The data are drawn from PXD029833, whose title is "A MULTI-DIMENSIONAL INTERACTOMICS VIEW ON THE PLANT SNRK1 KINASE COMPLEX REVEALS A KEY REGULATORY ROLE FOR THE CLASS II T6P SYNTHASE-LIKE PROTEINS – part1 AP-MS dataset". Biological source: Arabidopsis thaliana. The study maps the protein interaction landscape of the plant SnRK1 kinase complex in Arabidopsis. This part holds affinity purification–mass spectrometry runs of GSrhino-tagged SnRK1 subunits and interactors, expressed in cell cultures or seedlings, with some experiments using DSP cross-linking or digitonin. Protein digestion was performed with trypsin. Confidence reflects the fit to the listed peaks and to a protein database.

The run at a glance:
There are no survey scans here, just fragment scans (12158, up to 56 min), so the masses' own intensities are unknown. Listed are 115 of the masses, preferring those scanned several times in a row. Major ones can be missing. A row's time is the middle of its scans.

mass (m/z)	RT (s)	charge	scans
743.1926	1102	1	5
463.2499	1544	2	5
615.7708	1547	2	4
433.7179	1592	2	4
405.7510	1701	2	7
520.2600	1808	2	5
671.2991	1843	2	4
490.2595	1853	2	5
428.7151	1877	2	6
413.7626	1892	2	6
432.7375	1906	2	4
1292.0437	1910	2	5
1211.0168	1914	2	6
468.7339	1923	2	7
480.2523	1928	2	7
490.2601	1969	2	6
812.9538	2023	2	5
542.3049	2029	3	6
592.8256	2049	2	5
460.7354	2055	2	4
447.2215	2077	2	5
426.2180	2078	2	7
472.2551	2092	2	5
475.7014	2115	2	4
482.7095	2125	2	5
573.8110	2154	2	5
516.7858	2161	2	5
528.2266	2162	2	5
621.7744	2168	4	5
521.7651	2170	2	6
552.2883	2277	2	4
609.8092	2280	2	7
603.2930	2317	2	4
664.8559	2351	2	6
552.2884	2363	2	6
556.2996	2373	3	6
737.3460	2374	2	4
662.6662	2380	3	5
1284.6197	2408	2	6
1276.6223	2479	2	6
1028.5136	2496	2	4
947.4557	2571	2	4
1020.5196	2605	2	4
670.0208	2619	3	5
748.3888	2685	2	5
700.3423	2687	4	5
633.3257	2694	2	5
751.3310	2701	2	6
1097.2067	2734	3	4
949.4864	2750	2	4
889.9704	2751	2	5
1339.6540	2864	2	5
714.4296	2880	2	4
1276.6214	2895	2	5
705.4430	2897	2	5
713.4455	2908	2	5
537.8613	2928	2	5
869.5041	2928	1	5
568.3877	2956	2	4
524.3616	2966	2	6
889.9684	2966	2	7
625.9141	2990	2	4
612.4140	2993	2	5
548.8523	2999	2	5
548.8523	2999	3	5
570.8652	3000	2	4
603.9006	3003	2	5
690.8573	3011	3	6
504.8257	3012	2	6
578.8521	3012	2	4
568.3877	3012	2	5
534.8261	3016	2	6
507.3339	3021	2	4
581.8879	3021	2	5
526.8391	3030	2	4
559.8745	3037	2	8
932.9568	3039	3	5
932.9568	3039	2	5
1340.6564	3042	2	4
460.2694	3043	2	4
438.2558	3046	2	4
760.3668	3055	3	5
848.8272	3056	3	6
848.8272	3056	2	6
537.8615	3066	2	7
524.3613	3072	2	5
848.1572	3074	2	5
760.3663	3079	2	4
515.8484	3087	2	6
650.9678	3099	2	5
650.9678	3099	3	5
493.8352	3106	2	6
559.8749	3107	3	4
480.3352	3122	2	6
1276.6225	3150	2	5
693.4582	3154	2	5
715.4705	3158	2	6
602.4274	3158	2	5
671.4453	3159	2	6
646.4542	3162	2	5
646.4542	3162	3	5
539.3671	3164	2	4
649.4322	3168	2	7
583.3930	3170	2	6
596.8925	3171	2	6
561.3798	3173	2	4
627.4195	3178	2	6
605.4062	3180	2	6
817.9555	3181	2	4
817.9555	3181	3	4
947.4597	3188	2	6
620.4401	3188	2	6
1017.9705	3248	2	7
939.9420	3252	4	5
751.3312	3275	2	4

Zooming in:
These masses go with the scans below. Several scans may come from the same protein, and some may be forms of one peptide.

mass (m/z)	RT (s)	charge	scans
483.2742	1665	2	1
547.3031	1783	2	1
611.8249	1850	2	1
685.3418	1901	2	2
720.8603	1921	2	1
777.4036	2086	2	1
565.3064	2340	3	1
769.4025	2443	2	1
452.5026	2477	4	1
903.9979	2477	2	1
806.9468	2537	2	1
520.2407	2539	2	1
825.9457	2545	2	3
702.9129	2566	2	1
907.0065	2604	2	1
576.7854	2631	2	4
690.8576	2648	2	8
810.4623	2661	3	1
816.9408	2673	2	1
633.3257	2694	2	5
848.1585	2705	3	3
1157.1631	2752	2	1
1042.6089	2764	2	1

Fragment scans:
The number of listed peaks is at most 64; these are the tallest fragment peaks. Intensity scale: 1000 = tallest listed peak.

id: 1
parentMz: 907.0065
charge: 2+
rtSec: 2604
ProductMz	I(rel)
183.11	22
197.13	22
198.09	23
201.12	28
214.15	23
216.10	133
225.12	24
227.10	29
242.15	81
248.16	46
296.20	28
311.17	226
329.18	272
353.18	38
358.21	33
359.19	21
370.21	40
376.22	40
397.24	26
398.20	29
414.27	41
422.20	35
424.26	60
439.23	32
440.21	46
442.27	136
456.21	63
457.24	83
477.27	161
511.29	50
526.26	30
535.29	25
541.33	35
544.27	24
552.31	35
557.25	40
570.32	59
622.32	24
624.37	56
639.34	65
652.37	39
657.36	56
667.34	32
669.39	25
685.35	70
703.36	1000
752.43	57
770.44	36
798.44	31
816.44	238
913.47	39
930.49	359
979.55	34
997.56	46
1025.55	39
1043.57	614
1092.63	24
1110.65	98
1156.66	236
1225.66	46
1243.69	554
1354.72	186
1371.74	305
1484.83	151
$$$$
Putative peptide: ISQLQSILNLPETQTK
Assignment confidence: almost certain, 99%
Other candidates: -
Fragment assignments:
703.36	y6
1043.57	y9
1243.69	y11
930.49	y8
1371.74	y12
329.18	b3
816.44	y7
1156.66	y10
311.17	b3-H2O
1354.72	y12-NH3
477.27	y4
1484.83	y13
442.27	b4
216.10	int(SQ)
1110.65	b10
457.24	int(SQLQ)
242.15	int(QL)
685.35	y6-H2O
639.34	b6-H2O
456.21	int(PETQ)
424.26	b4-H2O
570.32	b5
752.43	b7-H2O
657.36	b6
248.16	y2
414.27	a4
376.22	y3
370.21	int(QLQ)
1025.55	y9-H2O
913.47	y8-NH3
770.44	b7
552.31	b5-H2O
979.55	b9-H2O
358.21	y3-H2O
227.10	int(PE)
201.12	b2
1092.63	b10-H2O
198.09	int(SQ-H2O)
214.15	int(QL-CO)
183.11	b2-H2O
359.19	y3-NH3

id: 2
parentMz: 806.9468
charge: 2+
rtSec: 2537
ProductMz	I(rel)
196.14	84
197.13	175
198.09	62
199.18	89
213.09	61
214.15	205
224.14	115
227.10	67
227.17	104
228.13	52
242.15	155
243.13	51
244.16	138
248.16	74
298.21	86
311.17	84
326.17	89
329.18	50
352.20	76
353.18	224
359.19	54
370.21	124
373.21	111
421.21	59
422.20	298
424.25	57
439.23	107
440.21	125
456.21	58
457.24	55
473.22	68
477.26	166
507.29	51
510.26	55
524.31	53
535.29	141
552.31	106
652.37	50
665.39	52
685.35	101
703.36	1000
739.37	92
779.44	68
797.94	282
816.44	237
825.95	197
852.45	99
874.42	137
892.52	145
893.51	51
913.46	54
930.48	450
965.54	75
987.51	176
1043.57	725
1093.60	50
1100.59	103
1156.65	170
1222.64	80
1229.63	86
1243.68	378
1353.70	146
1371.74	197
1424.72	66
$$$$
Relative to scan 1, the neutral mass is about 200.12 Da lighter. The peaks in common include that scan's y4, y6, y7, y8, y9, y10, y11 and y12. Moved by the same mass: that scan's b4 to 242.15 (b2 here), b5 to 370.21 (b3 here), b6 to 457.24 (b4 here).
Putative peptide: QLQSILNLPETQTK
Assignment confidence: almost certain, 99%
Other candidates: -
Fragment assignments:
703.36	y6
1043.57	y9
930.48	y8
1243.68	y11
797.94	p-H2O^2+
816.44	y7
353.18	b3-NH3
214.15	a2
1371.74	y12
1156.65	y10
477.26	y4
242.15	b2
892.52	b8-H2O
440.21	b4-NH3
370.21	b3
224.14	b2-H2O
439.23	b4-H2O
552.31	b5-H2O
227.17	int(IL)
685.35	y6-H2O
199.18	int(IL-CO)
311.17	int(LQS-H2O)
352.20	b3-H2O
248.16	y2
779.44	b7-H2O
227.10	int(PE)
456.21	int(PETQ)
457.24	b4
913.46	y8-NH3
359.19	y3-NH3
665.39	b6-H2O
228.13	int(LN)
893.51	b8-NH3
329.18	int(LQS)

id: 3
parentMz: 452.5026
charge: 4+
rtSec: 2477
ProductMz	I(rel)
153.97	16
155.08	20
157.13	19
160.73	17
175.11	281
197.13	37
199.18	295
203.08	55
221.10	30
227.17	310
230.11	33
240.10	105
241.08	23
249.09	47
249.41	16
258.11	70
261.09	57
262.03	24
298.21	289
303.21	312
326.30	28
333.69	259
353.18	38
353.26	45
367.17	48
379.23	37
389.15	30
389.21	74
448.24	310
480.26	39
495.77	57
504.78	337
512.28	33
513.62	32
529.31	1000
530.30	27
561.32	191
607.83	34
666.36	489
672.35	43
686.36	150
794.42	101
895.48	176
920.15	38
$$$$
Putative peptide: LLAMEQLLTQHPEKR
Assignment confidence: almost certain, 99%
Other candidates: -
Fragment assignments:
529.31	y4
666.36	y5
504.78	y8^2+
303.21	y2
227.17	b2
448.24	y7^2+
199.18	a2
298.21	b3
333.69	y5^2+
561.32	y9^2+
895.48	y7
686.36	b6
240.10	int(EQ-H2O)
794.42	y6
389.21	y6-NH3^2+
258.11	int(EQ)
495.77	y8-H2O^2+
261.09	int(ME)
203.08	int(AM)
367.17	int(TQH)
230.11	int(TQ)
512.28	y4-NH3

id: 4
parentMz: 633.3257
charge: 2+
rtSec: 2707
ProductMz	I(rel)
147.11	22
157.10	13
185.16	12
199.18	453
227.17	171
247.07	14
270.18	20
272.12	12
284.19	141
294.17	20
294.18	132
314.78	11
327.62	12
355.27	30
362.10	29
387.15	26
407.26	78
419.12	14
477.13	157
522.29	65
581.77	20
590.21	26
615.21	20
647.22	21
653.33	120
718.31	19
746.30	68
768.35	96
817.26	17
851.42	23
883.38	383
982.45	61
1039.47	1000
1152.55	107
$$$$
Putative peptide: LLGVDDMDIFK
Assignment confidence: about even, 50%
Other candidates: ILGVDDMDIFK (about even, 50%)
Fragment assignments (first sequence):
1039.47	y9
199.18	a2
883.38	y7
227.17	b2
477.13	int(DDMD)
284.19	b3
294.18	y2
653.33	y5
1152.55	y10
768.35	y6
407.26	y3
522.29	y4
982.45	y8
362.10	int(DDM)
387.15	int(GVDD)
147.11	y1
270.18	int(LGV)
247.07	int(DM)
157.10	int(GV)
272.12	int(GVD)

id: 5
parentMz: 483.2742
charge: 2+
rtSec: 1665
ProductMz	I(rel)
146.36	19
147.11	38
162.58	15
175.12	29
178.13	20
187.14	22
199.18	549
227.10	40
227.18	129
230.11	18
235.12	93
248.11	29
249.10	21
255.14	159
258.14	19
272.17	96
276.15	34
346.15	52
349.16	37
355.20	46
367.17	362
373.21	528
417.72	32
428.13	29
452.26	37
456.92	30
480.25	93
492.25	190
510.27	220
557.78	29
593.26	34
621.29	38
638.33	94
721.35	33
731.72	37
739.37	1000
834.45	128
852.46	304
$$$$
Putative peptide: LLTQHPEK
Assignment confidence: almost certain, 99%
Other candidates: -
Fragment assignments:
739.37	y6
199.18	a2
373.21	y3
367.17	int(TQH)
852.46	y7
510.27	y4
492.25	y4-H2O
227.18	b2
834.45	y7-H2O
638.33	y5
235.12	int(HP)
355.20	y3-H2O
227.10	int(PE)
621.29	y5-NH3
147.11	y1
349.16	int(TQH-H2O)
276.15	y2
721.35	y6-H2O
417.72	y7-H2O^2+
258.14	y2-H2O
230.11	int(TQ)

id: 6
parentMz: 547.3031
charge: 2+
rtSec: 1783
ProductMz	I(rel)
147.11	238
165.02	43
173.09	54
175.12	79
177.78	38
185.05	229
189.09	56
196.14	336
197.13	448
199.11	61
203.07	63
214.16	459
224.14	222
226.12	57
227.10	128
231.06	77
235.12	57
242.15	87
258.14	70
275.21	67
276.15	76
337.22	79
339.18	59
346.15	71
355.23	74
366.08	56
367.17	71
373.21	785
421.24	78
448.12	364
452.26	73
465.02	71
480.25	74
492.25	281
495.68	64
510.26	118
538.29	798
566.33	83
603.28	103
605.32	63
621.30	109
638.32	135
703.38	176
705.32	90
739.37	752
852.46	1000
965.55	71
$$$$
Relative to scan 5, the neutral mass is about 128.06 Da heavier. The peaks in common include that scan's y1, y2, y3, y4, y5, y6 and y7. Moved by the same mass: scan 5's b2 to 355.23 (b3 here).
Putative peptide: QLLTQHPEK
Assignment confidence: almost certain, 99%
Other candidates: -
Fragment assignments:
852.46	y7
538.29	p-H2O^2+
373.21	y3
739.37	y6
214.16	a2
492.25	y4-H2O
147.11	y1
224.14	b2-H2O
703.38	b6-H2O
638.32	y5
227.10	int(PE)
510.26	y4
621.30	y5-NH3
242.15	b2
566.33	b5-H2O
337.22	b3-H2O
276.15	y2
480.25	int(LTQH)
355.23	b3
367.17	int(TQH)
258.14	y2-H2O
199.11	int(PE-CO)
235.12	int(HP)

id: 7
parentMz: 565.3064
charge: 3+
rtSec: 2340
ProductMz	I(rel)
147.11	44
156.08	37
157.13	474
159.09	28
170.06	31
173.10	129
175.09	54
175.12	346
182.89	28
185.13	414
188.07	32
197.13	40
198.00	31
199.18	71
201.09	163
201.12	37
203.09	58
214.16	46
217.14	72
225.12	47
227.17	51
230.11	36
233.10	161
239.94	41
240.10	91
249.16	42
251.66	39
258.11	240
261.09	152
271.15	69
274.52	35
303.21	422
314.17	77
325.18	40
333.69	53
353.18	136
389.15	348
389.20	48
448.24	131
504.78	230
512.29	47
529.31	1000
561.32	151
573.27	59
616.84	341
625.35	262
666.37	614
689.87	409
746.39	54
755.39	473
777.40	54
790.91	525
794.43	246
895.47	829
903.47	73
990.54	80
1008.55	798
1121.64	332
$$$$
Against scan 3, this peptide measures about 113.08 Da lighter. Recurring here: that scan's y4, y5, y5^2+, y6, y7, y7^2+, y8^2+ and y9^2+. Moved by the same mass: scan 3's b3 to 185.13 (b2 here), b6 to 573.27 (b5 here).
Putative peptide: LAMEQLLTQHPEKR
Assignment confidence: almost certain, 99%
Other candidates: -
Fragment assignments:
529.31	y4
895.47	y7
1008.55	y8
666.37	y5
790.91	y13^2+
157.13	a2
755.39	y12^2+
303.21	y2
185.13	b2
689.87	y11^2+
389.15	int(MEQ)
175.12	y1
616.84	y10-NH3^2+
1121.64	y9
625.35	y10^2+
794.43	y6
258.11	int(EQ)
504.78	y8^2+
233.10	int(ME-CO)
261.09	int(ME)
561.32	y9^2+
448.24	y7^2+
240.10	int(EQ-H2O)
990.54	y8-H2O
199.18	int(LL-CO)
573.27	b5
203.09	int(AM)
746.39	y12-H2O^2+
777.40	y6-NH3
333.69	y5^2+
227.17	int(LL)
230.11	int(TQ)

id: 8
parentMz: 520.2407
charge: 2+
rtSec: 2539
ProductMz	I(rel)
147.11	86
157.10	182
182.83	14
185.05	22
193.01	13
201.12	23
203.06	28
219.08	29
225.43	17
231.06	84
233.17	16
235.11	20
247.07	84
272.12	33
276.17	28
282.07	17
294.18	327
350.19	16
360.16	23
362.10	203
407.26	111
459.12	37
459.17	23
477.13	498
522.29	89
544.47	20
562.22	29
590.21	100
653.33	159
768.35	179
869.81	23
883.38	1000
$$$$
Putative peptide: GVDDMDIFK
Assignment confidence: almost certain, 99%
Other candidates: -
Fragment assignments:
883.38	y7
477.13	int(DDMD)
294.18	y2
362.10	int(DDM)
157.10	b2
768.35	y6
653.33	y5
407.26	y3
522.29	y4
147.11	y1
247.07	int(DM)
231.06	int(DD)
272.12	b3
219.08	int(DM-CO)
203.06	int(DD-CO)
276.17	y2-H2O
360.16	int(MDI)

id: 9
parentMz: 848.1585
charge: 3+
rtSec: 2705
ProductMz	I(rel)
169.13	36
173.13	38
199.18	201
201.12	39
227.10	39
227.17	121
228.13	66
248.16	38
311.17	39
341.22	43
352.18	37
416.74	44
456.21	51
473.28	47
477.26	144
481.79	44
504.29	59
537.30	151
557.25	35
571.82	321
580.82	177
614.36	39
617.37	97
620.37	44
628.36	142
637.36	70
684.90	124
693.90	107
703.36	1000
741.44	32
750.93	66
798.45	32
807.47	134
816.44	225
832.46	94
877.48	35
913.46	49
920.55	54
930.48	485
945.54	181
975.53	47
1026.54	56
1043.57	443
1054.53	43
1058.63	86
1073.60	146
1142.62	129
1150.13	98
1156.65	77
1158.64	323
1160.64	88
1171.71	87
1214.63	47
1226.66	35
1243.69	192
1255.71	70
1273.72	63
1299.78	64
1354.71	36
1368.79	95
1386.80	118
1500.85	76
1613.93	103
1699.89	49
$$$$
Compared with scan 1, the neutral mass is about 729.46 Da heavier. Recurring here: scan 1's y2, y4, y6, y7, y8, y9, y10 and y11. Shifted by that mass: that scan's b3 to 1058.63 (b10 here), b4 to 1171.71 (b11 here), b5 to 1299.78 (b12 here), b6 to 1386.80 (b13 here).
Putative peptide: ILPVGIHISQLQSILNLPETQTK
Assignment confidence: almost certain, 99%
Other candidates: -
Fragment assignments:
703.36	y6
930.48	y8
1043.57	y9
1158.64	y21^2+
816.44	y7
199.18	a2
1243.69	y11
477.26	y4
684.90	b13-H2O^2+
227.17	b2
1386.80	b13
693.90	b13^2+
1150.13	y21-NH3^2+
617.37	int(PVGIHI)
1368.79	b13-H2O
1171.71	b11
1058.63	b10
1156.65	y10
228.13	int(LN)
1299.78	b12
504.29	int(PVGIH)
1026.54	y9-NH3
920.55	b17^2+
456.21	int(PETQ)
913.46	y8-NH3
975.53	y17^2+
341.22	int(ILN)
201.12	int(IS)
227.10	int(PE)
248.16	y2
173.13	int(IS-CO)
352.18	y6^2+
1354.71	y12-NH3
1226.66	y11-NH3
557.25	int(PETQT)
741.44	b14-H2O^2+

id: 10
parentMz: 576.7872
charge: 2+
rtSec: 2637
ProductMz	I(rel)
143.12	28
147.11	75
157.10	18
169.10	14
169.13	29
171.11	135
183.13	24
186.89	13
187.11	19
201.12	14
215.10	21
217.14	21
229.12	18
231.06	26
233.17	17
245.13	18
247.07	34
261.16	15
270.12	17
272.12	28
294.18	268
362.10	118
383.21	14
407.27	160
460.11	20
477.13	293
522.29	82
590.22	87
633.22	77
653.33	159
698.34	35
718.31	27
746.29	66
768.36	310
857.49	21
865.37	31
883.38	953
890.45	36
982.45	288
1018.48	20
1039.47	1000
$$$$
Against scan 8, this peptide measures about 113.09 Da heavier. Recurring here: that scan's y1, y2, y3, y4, y5, y6 and y7.
Putative peptide: LGVDDMDIFK
Assignment confidence: highly likely, 90%
Other candidates: -
Fragment assignments:
1039.47	y9
883.38	y7
768.36	y6
477.13	int(DDMD)
982.45	y8
294.18	y2
407.27	y3
653.33	y5
171.11	b2
362.10	int(DDM)
522.29	y4
147.11	y1
746.29	b7
247.07	int(DM)
865.37	y7-H2O
272.12	int(GVD)
143.12	a2
718.31	a7
231.06	int(DD)
215.10	int(VD)
187.11	int(VD-CO)
157.10	int(GV)
229.12	int(DI)
233.17	int(IF-CO)
261.16	int(IF)
201.12	int(DI-CO)

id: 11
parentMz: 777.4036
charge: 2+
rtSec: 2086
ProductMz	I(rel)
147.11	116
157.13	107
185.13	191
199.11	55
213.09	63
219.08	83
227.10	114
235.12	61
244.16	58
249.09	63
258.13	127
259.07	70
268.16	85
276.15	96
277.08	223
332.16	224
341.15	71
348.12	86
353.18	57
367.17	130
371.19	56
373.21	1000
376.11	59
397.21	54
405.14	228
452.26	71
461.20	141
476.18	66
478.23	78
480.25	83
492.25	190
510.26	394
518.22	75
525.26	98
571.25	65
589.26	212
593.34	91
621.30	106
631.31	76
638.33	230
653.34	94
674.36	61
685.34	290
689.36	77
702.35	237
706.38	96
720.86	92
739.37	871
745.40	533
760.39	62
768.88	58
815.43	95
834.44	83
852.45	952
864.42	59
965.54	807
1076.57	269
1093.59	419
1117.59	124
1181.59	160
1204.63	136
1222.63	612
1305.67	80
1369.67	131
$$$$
Against scan 7, this peptide measures about 140.10 Da lighter. Recurring here: scan 7's b2. Moved by the same mass, divided by the ion's charge: that scan's y12^2+ to 685.34 (y11^2+ here), y13^2+ to 720.86 (y12^2+ here).
Putative peptide: LAM(+15.99)EQLLTQHPEK
Assignment confidence: almost certain, 99%
Other candidates: -
Fragment assignments:
373.21	y3
852.45	y7
739.37	y6
965.54	y8
1222.63	y10
745.40	p-CH4SO^2+
1093.59	y9
510.26	y4
685.34	y11^2+
1076.57	y9-NH3
702.35	b6
405.14	int(M(+15.99)EQ)
332.16	b3
277.08	int(M(+15.99)E)
589.26	b5
185.13	b2
492.25	y4-H2O
1181.59	b10
461.20	b4
1204.63	y10-H2O
1369.67	y11
367.17	int(TQH)
1117.59	b10-CH4SO
147.11	y1
227.10	int(PE)
157.13	a2
621.30	y5-NH3
525.26	b5-CH4SO
276.15	y2
815.43	b7
653.34	y11-CH4SO^2+
720.86	y12^2+
348.12	int(AM(+15.99)E)
268.16	b3-CH4SO
480.25	int(LTQH)
834.44	y7-H2O
219.08	int(AM(+15.99))
1305.67	y11-CH4SO
631.31	b11-NH3^2+
518.22	int(M(+15.99)EQL)
259.07	int(M(+15.99)E-H2O)
476.18	int(AM(+15.99)EQ)
571.25	b5-H2O
249.09	int(M(+15.99)E-CO)
235.12	int(HP)
768.88	p-NH3^2+
353.18	int(EQL-H2O)
371.19	int(EQL)
199.11	int(PE-CO)
397.21	b4-CH4SO

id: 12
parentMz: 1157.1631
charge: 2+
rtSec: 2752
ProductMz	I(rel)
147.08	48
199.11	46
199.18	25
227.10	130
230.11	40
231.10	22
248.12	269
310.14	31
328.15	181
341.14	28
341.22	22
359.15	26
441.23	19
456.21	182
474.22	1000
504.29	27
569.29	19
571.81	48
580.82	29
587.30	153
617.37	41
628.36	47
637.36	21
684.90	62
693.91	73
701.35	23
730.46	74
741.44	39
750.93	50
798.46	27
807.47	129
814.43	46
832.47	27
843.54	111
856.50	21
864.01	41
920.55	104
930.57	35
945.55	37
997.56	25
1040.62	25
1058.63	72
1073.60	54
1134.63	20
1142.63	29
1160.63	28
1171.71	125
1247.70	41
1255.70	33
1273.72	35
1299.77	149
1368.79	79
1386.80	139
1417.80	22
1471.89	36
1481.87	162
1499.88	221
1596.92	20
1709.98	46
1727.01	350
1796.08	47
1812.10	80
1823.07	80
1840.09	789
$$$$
Against scan 9, this peptide measures about 229.14 Da lighter. Recurring here: that scan's b10, b11, b12, b13, b13^2+ and b17^2+. Moved by the same mass: that scan's y4 to 248.12 (y2 here), y6 to 474.22 (y4 here), y7 to 587.30 (y5 here), y8 to 701.35 (y6 here), y9 to 814.43 (y7 here).
Putative peptide: ILPVGIHISQLQSILNLPETQ
Assignment confidence: almost certain, 98%
Other candidates: -
Fragment assignments:
474.22	y4
1840.09	b17
1727.01	b16
248.12	y2
1499.88	b14
456.21	y4-H2O
328.15	int(PET)
1481.87	b14-H2O
587.30	y5
1299.77	b12
1386.80	b13
227.10	int(PE)
1171.71	b11
843.54	b8
920.55	b17^2+
1812.10	a17
1823.07	b17-NH3
1368.79	b13-H2O
730.46	b7
693.91	b13^2+
1058.63	b10
684.90	b13-H2O^2+
147.08	y1
814.43	y7
1709.98	b16-NH3
199.11	int(PE-CO)
617.37	int(PVGIHI)
864.01	b16^2+
230.11	y2-H2O
741.44	b14-H2O^2+
1471.89	a14
930.57	b9
310.14	int(PET-H2O)
504.29	int(PVGIH)
359.15	y3-H2O
199.18	a2
1040.62	b10-H2O
701.35	y6
341.22	int(ILN)
231.10	y2-NH3
441.23	int(LPET)
569.29	y5-H2O

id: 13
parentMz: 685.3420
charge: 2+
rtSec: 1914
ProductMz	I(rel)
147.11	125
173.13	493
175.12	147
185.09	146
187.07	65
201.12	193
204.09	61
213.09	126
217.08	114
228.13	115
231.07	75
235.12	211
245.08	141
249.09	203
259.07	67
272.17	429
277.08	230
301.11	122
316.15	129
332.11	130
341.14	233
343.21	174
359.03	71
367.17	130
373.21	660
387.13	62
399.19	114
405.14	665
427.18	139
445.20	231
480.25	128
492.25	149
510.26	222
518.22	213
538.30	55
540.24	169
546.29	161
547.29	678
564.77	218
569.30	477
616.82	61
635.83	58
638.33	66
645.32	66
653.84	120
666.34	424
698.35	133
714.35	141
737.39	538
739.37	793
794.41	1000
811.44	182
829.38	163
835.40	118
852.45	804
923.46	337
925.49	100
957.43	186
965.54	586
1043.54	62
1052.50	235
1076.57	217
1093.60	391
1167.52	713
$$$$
Compared with scan 11, the neutral mass is about 184.12 Da lighter. Recurring here: scan 11's y1, y3, y4, y6, y7, y8 and y9. Shifted by that mass: scan 11's b4 to 277.08 (b2 here), b5 to 405.14 (b3 here), b6 to 518.22 (b4 here).
Putative peptide: M(+15.99)EQLLTQHPEK
Assignment confidence: almost certain, 99%
Other candidates: -
Fragment assignments:
852.45	y7
739.37	y6
405.14	b3
373.21	y3
965.54	y8
1093.60	y9
341.14	b3-CH4SO
277.08	b2
510.26	y4
1076.57	y9-NH3
518.22	b4
235.12	int(HP)
249.09	a2
492.25	y4-H2O
714.35	b6-H2O
367.17	int(TQH)
480.25	int(LTQH)
213.09	b2-CH4SO
147.11	y1
259.07	b2-H2O
638.33	y5
387.13	b3-H2O
538.30	y9-H2O^2+

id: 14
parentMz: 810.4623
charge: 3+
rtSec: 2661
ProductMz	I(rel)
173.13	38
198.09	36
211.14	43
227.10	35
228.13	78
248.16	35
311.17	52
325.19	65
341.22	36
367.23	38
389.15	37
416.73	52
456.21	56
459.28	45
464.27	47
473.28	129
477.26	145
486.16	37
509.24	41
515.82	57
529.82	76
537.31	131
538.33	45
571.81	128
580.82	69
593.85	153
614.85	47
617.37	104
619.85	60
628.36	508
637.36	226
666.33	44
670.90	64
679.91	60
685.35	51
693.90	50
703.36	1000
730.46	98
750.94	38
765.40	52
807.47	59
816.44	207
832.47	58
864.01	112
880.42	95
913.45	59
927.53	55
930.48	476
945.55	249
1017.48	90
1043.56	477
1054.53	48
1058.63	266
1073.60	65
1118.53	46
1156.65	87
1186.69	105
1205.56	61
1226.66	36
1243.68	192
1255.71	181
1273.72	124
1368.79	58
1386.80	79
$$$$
Relative to scan 9, this peptide measures about 113.09 Da lighter. Shared peaks include scan 9's y2, y4, y6, y7, y8, y9, y10 and y11. Shifted by that mass, divided by the ion's charge: scan 9's b10 to 945.55 (b9 here), b11 to 1058.63 (b10 here), b12 to 1186.69 (b11 here), b13 to 1273.72 (b12 here), b13^2+ to 637.36 (b12^2+ here).
Putative peptide: LPVGIHISQLQSILNLPETQTK
Assignment confidence: almost certain, 99%
Other candidates: -
Fragment assignments:
703.36	y6
628.36	b12-H2O^2+
1043.56	y9
930.48	y8
1058.63	b10
945.55	b9
637.36	b12^2+
816.44	y7
1243.68	y11
1255.71	b12-H2O
593.85	b11^2+
477.26	y4
473.28	b9^2+
1273.72	b12
864.01	b16^2+
1186.69	b11
617.37	b6
730.46	b7
1156.65	y10
1386.80	b13
228.13	int(LN)
529.82	b10^2+
913.45	y8-NH3
807.47	b15^2+
1368.79	b13-H2O
456.21	int(PETQ)
927.53	b9-H2O
685.35	y6-H2O
693.90	b13^2+
464.27	b9-H2O^2+
211.14	b2
367.23	b4
341.22	int(ILN)
1226.66	y11-NH3
227.10	int(PE)
248.16	y2

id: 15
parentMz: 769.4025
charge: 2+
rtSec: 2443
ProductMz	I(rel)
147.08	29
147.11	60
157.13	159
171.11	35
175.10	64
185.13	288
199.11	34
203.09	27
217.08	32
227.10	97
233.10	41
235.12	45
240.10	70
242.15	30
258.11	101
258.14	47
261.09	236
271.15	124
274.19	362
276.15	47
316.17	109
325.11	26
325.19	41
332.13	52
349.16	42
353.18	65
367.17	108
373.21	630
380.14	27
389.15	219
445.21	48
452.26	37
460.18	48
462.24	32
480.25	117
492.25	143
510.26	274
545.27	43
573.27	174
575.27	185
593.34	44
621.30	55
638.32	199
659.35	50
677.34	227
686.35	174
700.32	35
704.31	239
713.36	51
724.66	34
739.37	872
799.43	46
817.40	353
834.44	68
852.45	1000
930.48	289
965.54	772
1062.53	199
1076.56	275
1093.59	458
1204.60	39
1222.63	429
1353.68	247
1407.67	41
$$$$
Compared with scan 11, the neutral mass is about 16.00 Da lighter. Recurring here: scan 11's y2, y3, y4, y6, y7, y8, y9 and y10. Moved by the same mass: scan 11's b3 to 316.17, b4 to 445.21, b5 to 573.27, b6 to 686.35, b7 to 799.43.
Putative peptide: LAMEQLLTQHPEK
Assignment confidence: almost certain, 99%
Other candidates: -
Fragment assignments:
852.45	y7
739.37	y6
965.54	y8
373.21	y3
1093.59	y9
1222.63	y10
185.13	b2
1076.56	y9-NH3
510.26	y4
1353.68	y11
261.09	int(ME)
677.34	y11^2+
389.15	int(MEQ)
638.32	y5
573.27	b5
686.35	b6
157.13	a2
492.25	y4-H2O
480.25	int(LTQH)
316.17	b3
367.17	int(TQH)
258.11	int(EQ)
227.10	int(PE)
240.10	int(EQ-H2O)
834.44	y7-H2O
147.11	y1
621.30	y5-NH3
332.13	int(AME)
460.18	int(AMEQ)
445.21	b4
276.15	y2
258.14	y2-H2O
799.43	b7
235.12	int(HP)
545.27	a5
233.10	int(ME-CO)
1407.67	y12-NH3
199.11	int(PE-CO)
242.15	int(QL)
203.09	int(AM)

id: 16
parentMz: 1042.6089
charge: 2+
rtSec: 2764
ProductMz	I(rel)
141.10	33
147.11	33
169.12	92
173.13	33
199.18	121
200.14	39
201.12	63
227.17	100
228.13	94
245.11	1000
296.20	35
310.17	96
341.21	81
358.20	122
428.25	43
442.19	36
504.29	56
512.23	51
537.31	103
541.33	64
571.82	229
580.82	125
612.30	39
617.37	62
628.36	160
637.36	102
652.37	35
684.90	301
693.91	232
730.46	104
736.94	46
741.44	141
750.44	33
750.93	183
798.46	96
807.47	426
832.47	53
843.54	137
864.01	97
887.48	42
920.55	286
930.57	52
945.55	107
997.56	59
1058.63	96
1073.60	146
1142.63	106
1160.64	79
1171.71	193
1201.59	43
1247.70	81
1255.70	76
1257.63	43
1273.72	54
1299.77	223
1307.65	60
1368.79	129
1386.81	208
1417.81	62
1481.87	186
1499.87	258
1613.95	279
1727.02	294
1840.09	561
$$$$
Compared with scan 12, this peptide measures about 229.11 Da lighter. Recurring here: that scan's b12, b13, b13^2+, b14, b16, b16^2+, b17 and b17^2+. Shifted by that mass: that scan's y4 to 245.11 (y2 here), y5 to 358.20 (y3 here).
Putative peptide: ILPVGIHISQLQSILNLPE
Assignment confidence: almost certain, 98%
Other candidates: -
Fragment assignments:
245.11	y2
1840.09	b17
684.90	b13-H2O^2+
1727.02	b16
920.55	b17^2+
1499.87	b14
693.91	b13^2+
1299.77	b12
1386.81	b13
1171.71	b11
1481.87	b14-H2O
741.44	b14-H2O^2+
843.54	b8
1368.79	b13-H2O
358.20	y3
199.18	a2
730.46	b7
227.17	b2
864.01	b16^2+
1058.63	b10
228.13	int(LN)
341.21	int(ILN)
201.12	int(IS)
617.37	int(PVGIHI)
504.29	int(PVGIH)
930.57	b9
428.25	int(SILN)
200.14	int(LN-CO)
750.44	b14^2+
173.13	int(IS-CO)

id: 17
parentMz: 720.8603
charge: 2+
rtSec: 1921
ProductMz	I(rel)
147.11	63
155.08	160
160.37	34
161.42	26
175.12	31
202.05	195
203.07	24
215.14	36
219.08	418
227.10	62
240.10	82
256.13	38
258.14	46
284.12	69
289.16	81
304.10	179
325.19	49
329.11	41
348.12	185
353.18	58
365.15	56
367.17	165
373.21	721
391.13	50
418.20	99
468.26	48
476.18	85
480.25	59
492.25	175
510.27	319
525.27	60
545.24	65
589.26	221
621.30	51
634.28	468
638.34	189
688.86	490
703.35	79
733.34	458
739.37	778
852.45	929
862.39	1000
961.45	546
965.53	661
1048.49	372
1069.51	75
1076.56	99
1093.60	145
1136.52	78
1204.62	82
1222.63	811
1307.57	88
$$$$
Compared with scan 13, this peptide measures about 71.04 Da heavier. Recurring here: scan 13's y1, y3, y4, y6, y7, y8 and y9. Moved by the same mass: scan 13's b2 to 348.12 (b3 here), b3 to 476.18 (b4 here), b4 to 589.26 (b5 here).
Putative peptide: AM(+15.99)EQLLTQHPEK
Assignment confidence: almost certain, 99%
Other candidates: -
Fragment assignments:
852.45	y7
1222.63	y10
739.37	y6
373.21	y3
965.53	y8
688.86	p-CH4SO^2+
219.08	b2
510.27	y4
589.26	b5
348.12	b3
492.25	y4-H2O
367.17	int(TQH)
155.08	b2-CH4SO
1093.60	y9
1076.56	y9-NH3
476.18	b4
1204.62	y10-H2O
284.12	b3-CH4SO
147.11	y1
227.10	int(PE)
525.27	b5-CH4SO
621.30	y5-NH3
258.14	y2-H2O

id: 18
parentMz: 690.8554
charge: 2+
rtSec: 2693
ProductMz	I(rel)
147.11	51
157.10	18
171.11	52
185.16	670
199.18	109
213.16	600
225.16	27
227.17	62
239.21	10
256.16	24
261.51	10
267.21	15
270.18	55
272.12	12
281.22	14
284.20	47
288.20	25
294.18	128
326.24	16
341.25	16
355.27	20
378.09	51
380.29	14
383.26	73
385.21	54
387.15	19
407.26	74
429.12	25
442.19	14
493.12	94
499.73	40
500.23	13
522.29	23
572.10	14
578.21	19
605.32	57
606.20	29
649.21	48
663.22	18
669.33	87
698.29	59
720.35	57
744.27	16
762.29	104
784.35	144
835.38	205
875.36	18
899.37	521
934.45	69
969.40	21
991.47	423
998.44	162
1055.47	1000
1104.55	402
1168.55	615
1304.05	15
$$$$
Putative peptide: VLLGVDDM(+15.99)DIFK
Assignment confidence: about even, 50%
Other candidates: VILGVDDM(+15.99)DIFK (about even, 50%)
Fragment assignments (first sequence):
1055.47	y9
185.16	a2
1168.55	y10
213.16	b2
899.37	y7
991.47	y9-CH4SO
1104.55	y10-CH4SO
835.38	y7-CH4SO
998.44	y8
784.35	y6
294.18	y2
199.18	int(LL-CO)
493.12	int(DDM(+15.99)D)
669.33	y5
407.26	y3
383.26	b4
934.45	y8-CH4SO
227.17	int(LL)
720.35	y6-CH4SO
605.32	y5-CH4SO
270.18	int(LGV)
385.21	int(LGVD)
171.11	int(LG)
378.09	int(DDM(+15.99))
147.11	y1
284.20	int(LLG)
499.73	y8^2+
522.29	y4
355.27	a4
387.15	int(GVDD)
157.10	int(GV)
326.24	b3
272.12	int(GVD)

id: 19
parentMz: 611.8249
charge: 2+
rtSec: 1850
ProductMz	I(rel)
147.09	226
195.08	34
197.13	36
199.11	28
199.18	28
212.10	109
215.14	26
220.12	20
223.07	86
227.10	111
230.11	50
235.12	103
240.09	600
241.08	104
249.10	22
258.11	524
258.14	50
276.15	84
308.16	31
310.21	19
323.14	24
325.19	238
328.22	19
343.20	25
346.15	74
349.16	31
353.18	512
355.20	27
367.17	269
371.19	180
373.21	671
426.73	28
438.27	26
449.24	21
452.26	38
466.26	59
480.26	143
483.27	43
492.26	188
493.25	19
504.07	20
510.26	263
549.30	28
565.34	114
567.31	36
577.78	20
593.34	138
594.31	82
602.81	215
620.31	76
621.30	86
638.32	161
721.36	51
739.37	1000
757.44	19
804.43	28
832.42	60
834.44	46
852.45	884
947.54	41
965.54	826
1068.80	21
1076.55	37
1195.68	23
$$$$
Relative to scan 6, this peptide measures about 129.04 Da heavier. Shared peaks include scan 6's y2, y3, y4, y5, y6 and y7. Shifted by that mass: that scan's b2 to 371.19 (b3 here).
Putative peptide: EQLLTQHPEK
Assignment confidence: almost certain, 99%
Other candidates: -
Fragment assignments:
739.37	y6
852.45	y7
965.54	y8
373.21	y3
240.09	b2-H2O
258.11	b2
353.18	b3-H2O
367.17	int(TQH)
510.26	y4
602.81	p-H2O^2+
492.26	y4-H2O
371.19	b3
638.32	y5
480.26	int(LTQH)
227.10	int(PE)
241.08	b2-NH3
235.12	int(HP)
621.30	y5-NH3
276.15	y2
620.31	y5-H2O
832.42	b7-H2O
466.26	b4-H2O
721.36	y6-H2O
230.11	a2
258.14	y2-H2O
834.44	y7-H2O
483.27	y8^2+
567.31	b5-H2O
197.13	int(LT-H2O)
349.16	int(TQH-H2O)
426.73	y7^2+
199.11	int(PE-CO)
355.20	y3-H2O
215.14	int(LT)
343.20	a3
328.22	int(LLT)
310.21	int(LLT-H2O)

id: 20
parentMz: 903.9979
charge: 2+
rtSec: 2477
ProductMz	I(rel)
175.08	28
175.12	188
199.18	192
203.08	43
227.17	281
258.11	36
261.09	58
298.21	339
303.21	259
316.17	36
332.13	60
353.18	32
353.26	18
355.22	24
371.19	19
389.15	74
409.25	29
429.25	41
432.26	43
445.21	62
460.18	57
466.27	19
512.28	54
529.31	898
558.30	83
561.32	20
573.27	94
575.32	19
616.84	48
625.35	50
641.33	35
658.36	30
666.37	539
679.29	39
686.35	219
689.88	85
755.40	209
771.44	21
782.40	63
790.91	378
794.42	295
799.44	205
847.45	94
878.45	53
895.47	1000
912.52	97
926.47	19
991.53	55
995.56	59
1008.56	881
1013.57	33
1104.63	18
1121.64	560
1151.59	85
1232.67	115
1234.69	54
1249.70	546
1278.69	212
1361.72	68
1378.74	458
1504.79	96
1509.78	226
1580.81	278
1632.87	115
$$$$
Same neutral mass as scan 3, in a different charge state and at about the same time. The peaks in common include scan 3's b3, b6, y2, y4, y5, y6, y7 and y9^2+.
Putative peptide: LLAMEQLLTQHPEKR
Assignment confidence: almost certain, 99%
Other candidates: -
Fragment assignments:
895.47	y7
529.31	y4
1008.56	y8
1121.64	y9
1249.70	y10
666.37	y5
1378.74	y11
790.91	y13^2+
298.21	b3
794.42	y6
227.17	b2
1580.81	y13
303.21	y2
1509.78	y12
686.35	b6
1278.69	b11
755.40	y12^2+
799.44	b7
199.18	a2
175.12	y1
1632.87	b14
1232.67	y10-NH3
912.52	b8
1504.79	b13
847.45	y14^2+
689.88	y11^2+
558.30	b5
389.15	int(MEQ)
1361.72	y11-NH3
445.21	int(LAME)
332.13	int(AME)
995.56	b9-H2O
261.09	int(ME)
460.18	int(AMEQ)
991.53	y8-NH3
512.28	y4-NH3
878.45	y7-NH3
625.35	y10^2+
616.84	y10-NH3^2+
203.08	int(AM)
432.26	y3
429.25	b4
316.17	int(LAM)
258.11	int(EQ)
1013.57	b9
353.18	int(EQL-H2O)
658.36	a6
771.44	a7
561.32	y9^2+
371.19	int(EQL)
1104.63	y9-NH3

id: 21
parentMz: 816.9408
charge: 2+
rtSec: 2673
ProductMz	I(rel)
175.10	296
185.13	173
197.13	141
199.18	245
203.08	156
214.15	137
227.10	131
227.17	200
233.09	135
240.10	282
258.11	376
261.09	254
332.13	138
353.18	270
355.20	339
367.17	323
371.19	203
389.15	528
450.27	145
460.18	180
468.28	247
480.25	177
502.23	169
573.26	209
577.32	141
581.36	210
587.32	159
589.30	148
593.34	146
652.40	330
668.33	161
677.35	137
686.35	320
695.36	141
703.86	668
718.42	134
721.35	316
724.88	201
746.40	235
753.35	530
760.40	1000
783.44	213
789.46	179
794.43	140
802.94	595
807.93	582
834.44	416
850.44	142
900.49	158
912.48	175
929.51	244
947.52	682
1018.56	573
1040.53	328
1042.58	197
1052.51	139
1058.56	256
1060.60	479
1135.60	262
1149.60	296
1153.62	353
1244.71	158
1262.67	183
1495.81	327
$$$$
Compared with scan 20, this peptide measures about 174.11 Da lighter. The peaks in common include scan 20's b2 and b6. Shifted by that mass, divided by the ion's charge: that scan's y4 to 355.20 (y3 here), y7 to 721.35 (y6 here), y8 to 834.44 (y7 here), y9 to 947.52 (y8 here), y12^2+ to 668.33 (y11^2+ here).
Putative peptide: LLAMEQLLTQHPE(-18.01)K
Assignment confidence: more likely than not, 70%
Other candidates: -
Fragment assignments:
760.40	y13^2+
947.52	y8
703.86	y12^2+
807.93	p-H2O^2+
389.15	int(MEQ)
834.44	y7
355.20	y3
367.17	int(TQH)
686.35	b6
721.35	y6
353.18	int(EQL-H2O)
1058.56	y9-NH3
199.18	a2
929.51	y8-H2O
371.19	int(EQL)
227.17	b2
460.18	int(AMEQ)
480.25	int(LTQH)
502.23	int(MEQL)
668.33	y11^2+
332.13	int(AME)

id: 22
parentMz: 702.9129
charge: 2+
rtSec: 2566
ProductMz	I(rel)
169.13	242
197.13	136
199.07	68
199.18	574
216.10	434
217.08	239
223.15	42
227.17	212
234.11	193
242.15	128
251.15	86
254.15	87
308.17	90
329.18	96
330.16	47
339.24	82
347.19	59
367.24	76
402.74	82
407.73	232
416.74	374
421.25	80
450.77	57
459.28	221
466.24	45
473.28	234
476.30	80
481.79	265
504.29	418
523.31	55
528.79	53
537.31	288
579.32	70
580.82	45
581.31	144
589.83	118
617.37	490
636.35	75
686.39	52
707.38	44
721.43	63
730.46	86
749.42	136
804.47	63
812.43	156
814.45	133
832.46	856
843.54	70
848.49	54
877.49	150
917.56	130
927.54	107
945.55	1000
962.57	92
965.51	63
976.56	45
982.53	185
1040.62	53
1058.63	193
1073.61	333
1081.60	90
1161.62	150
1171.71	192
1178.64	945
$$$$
Against scan 16, this peptide measures about 679.39 Da lighter. Shared peaks include scan 16's b2, b7, b8, b10 and b11.
Putative peptide: ILPVGIHISQLQS
Assignment confidence: almost certain, 99%
Other candidates: -
Fragment assignments:
1178.64	y11
199.18	a2
617.37	int(PVGIHI)
216.10	y2-H2O
504.29	int(PVGIH)
217.08	y2-NH3
227.17	b2
234.11	y2
1058.63	b10
1171.71	b11
982.53	y9
812.43	y7
1161.62	y11-NH3
581.31	y11-NH3^2+
589.83	y11^2+
329.18	y3-H2O
1081.60	y10
308.17	int(GIH)
254.15	int(PVG)
730.46	b7
421.25	int(GIHI)
843.54	b8
965.51	y9-NH3
347.19	y3
1040.62	b10-H2O
330.16	y3-NH3
580.82	y11-H2O^2+
466.24	int(HISQ)

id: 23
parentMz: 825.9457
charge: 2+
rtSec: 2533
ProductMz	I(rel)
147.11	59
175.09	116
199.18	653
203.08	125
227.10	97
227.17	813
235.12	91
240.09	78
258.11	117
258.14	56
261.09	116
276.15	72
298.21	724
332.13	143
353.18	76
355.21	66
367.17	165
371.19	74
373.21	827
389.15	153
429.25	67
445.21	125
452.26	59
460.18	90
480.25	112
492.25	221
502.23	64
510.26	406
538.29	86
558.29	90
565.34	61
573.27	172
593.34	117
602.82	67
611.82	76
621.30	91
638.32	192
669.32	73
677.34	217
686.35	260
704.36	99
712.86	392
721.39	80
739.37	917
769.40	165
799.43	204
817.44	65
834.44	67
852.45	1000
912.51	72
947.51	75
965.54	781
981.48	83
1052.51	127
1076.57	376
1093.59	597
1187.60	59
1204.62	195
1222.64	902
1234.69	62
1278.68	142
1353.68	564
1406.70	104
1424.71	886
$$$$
Compared with scan 15, the neutral mass is about 113.09 Da heavier. Recurring here: that scan's y5, y6, y7, y8, y9, y10, y11 and y11^2+. Shifted by that mass: scan 15's b2 to 298.21 (b3 here), b3 to 429.25 (b4 here), b4 to 558.29 (b5 here), b5 to 686.35 (b6 here), b6 to 799.43 (b7 here).
Putative peptide: LLAMEQLLTQHPEK
Assignment confidence: almost certain, 99%
Other candidates: -
Fragment assignments:
852.45	y7
739.37	y6
1222.64	y10
1424.71	y12
373.21	y3
227.17	b2
965.54	y8
298.21	b3
199.18	a2
1093.59	y9
1353.68	y11
510.26	y4
712.86	y12^2+
1076.57	y9-NH3
686.35	b6
492.25	y4-H2O
677.34	y11^2+
799.43	b7
1204.62	y10-H2O
638.32	y5
769.40	y13^2+
367.17	int(TQH)
389.15	int(MEQ)
332.13	int(AME)
1278.68	b11
203.08	int(AM)
445.21	int(LAME)
258.11	int(EQ)
261.09	int(ME)
175.09	int(AM-CO)
480.25	int(LTQH)
1406.70	y12-H2O
227.10	int(PE)
621.30	y5-NH3
235.12	int(HP)
460.18	int(AMEQ)
558.29	b5
538.29	y9-H2O^2+
240.09	int(EQ-H2O)
611.82	y10^2+
353.18	int(EQL-H2O)
371.19	int(EQL)
669.32	b6-NH3
276.15	y2
912.51	b8
429.25	b4
834.44	y7-H2O
602.82	y10-H2O^2+
817.44	p-NH3^2+
502.23	int(MEQL)
147.11	y1
258.14	y2-H2O

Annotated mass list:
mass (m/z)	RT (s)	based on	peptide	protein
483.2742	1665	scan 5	LLTQHPEK	TPS5
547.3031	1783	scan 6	QLLTQHPEK	TPS5
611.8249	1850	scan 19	EQLLTQHPEK	TPS5
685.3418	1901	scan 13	M(+15.99)EQLLTQHPEK	TPS5
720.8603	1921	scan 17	AM(+15.99)EQLLTQHPEK	TPS5
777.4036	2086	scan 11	LAM(+15.99)EQLLTQHPEK	TPS5
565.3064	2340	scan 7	LAMEQLLTQHPEKR	TPS5
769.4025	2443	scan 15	LAMEQLLTQHPEK	TPS5
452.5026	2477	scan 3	LLAMEQLLTQHPEKR	TPS5
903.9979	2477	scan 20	LLAMEQLLTQHPEKR	TPS5
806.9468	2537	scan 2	QLQSILNLPETQTK	TPS5
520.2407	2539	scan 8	GVDDMDIFK	TPS5 (or a close relative)
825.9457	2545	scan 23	LLAMEQLLTQHPEK	TPS5
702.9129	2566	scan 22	ILPVGIHISQLQS	TPS5
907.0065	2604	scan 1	ISQLQSILNLPETQTK	TPS5
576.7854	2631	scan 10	LGVDDMDIFK	TPS5 (or a close relative)
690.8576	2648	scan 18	VLLGVDDM(+15.99)DIFK (I or L uncertain)	TPS5
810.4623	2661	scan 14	LPVGIHISQLQSILNLPETQTK	TPS5
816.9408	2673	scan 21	LLAMEQLLTQHPE(-18.01)K (uncertain)	TPS5, if the peptide is right
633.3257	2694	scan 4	LLGVDDMDIFK (I or L uncertain)	TPS5 (or a close relative)
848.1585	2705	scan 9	ILPVGIHISQLQSILNLPETQTK	TPS5
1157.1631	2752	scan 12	ILPVGIHISQLQSILNLPETQ	TPS5
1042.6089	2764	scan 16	ILPVGIHISQLQSILNLPE	TPS5

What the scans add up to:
- Scans 1, 2, 3, 4, 5, 6, 7, 8, 9, 10, 11, 12, 13, 14, 15, 16, 17, 18, 19, 20, 22 and 23: 20 peptides of Alpha,alpha-trehalose-phosphate synthase [UDP-forming] 5 (TPS5, O23617). These scans cover residues 301-323, 336-347 and 353-367 of its 862 residues. 3 of the peptides could also come from a close relative. Scan 21 may belong here too.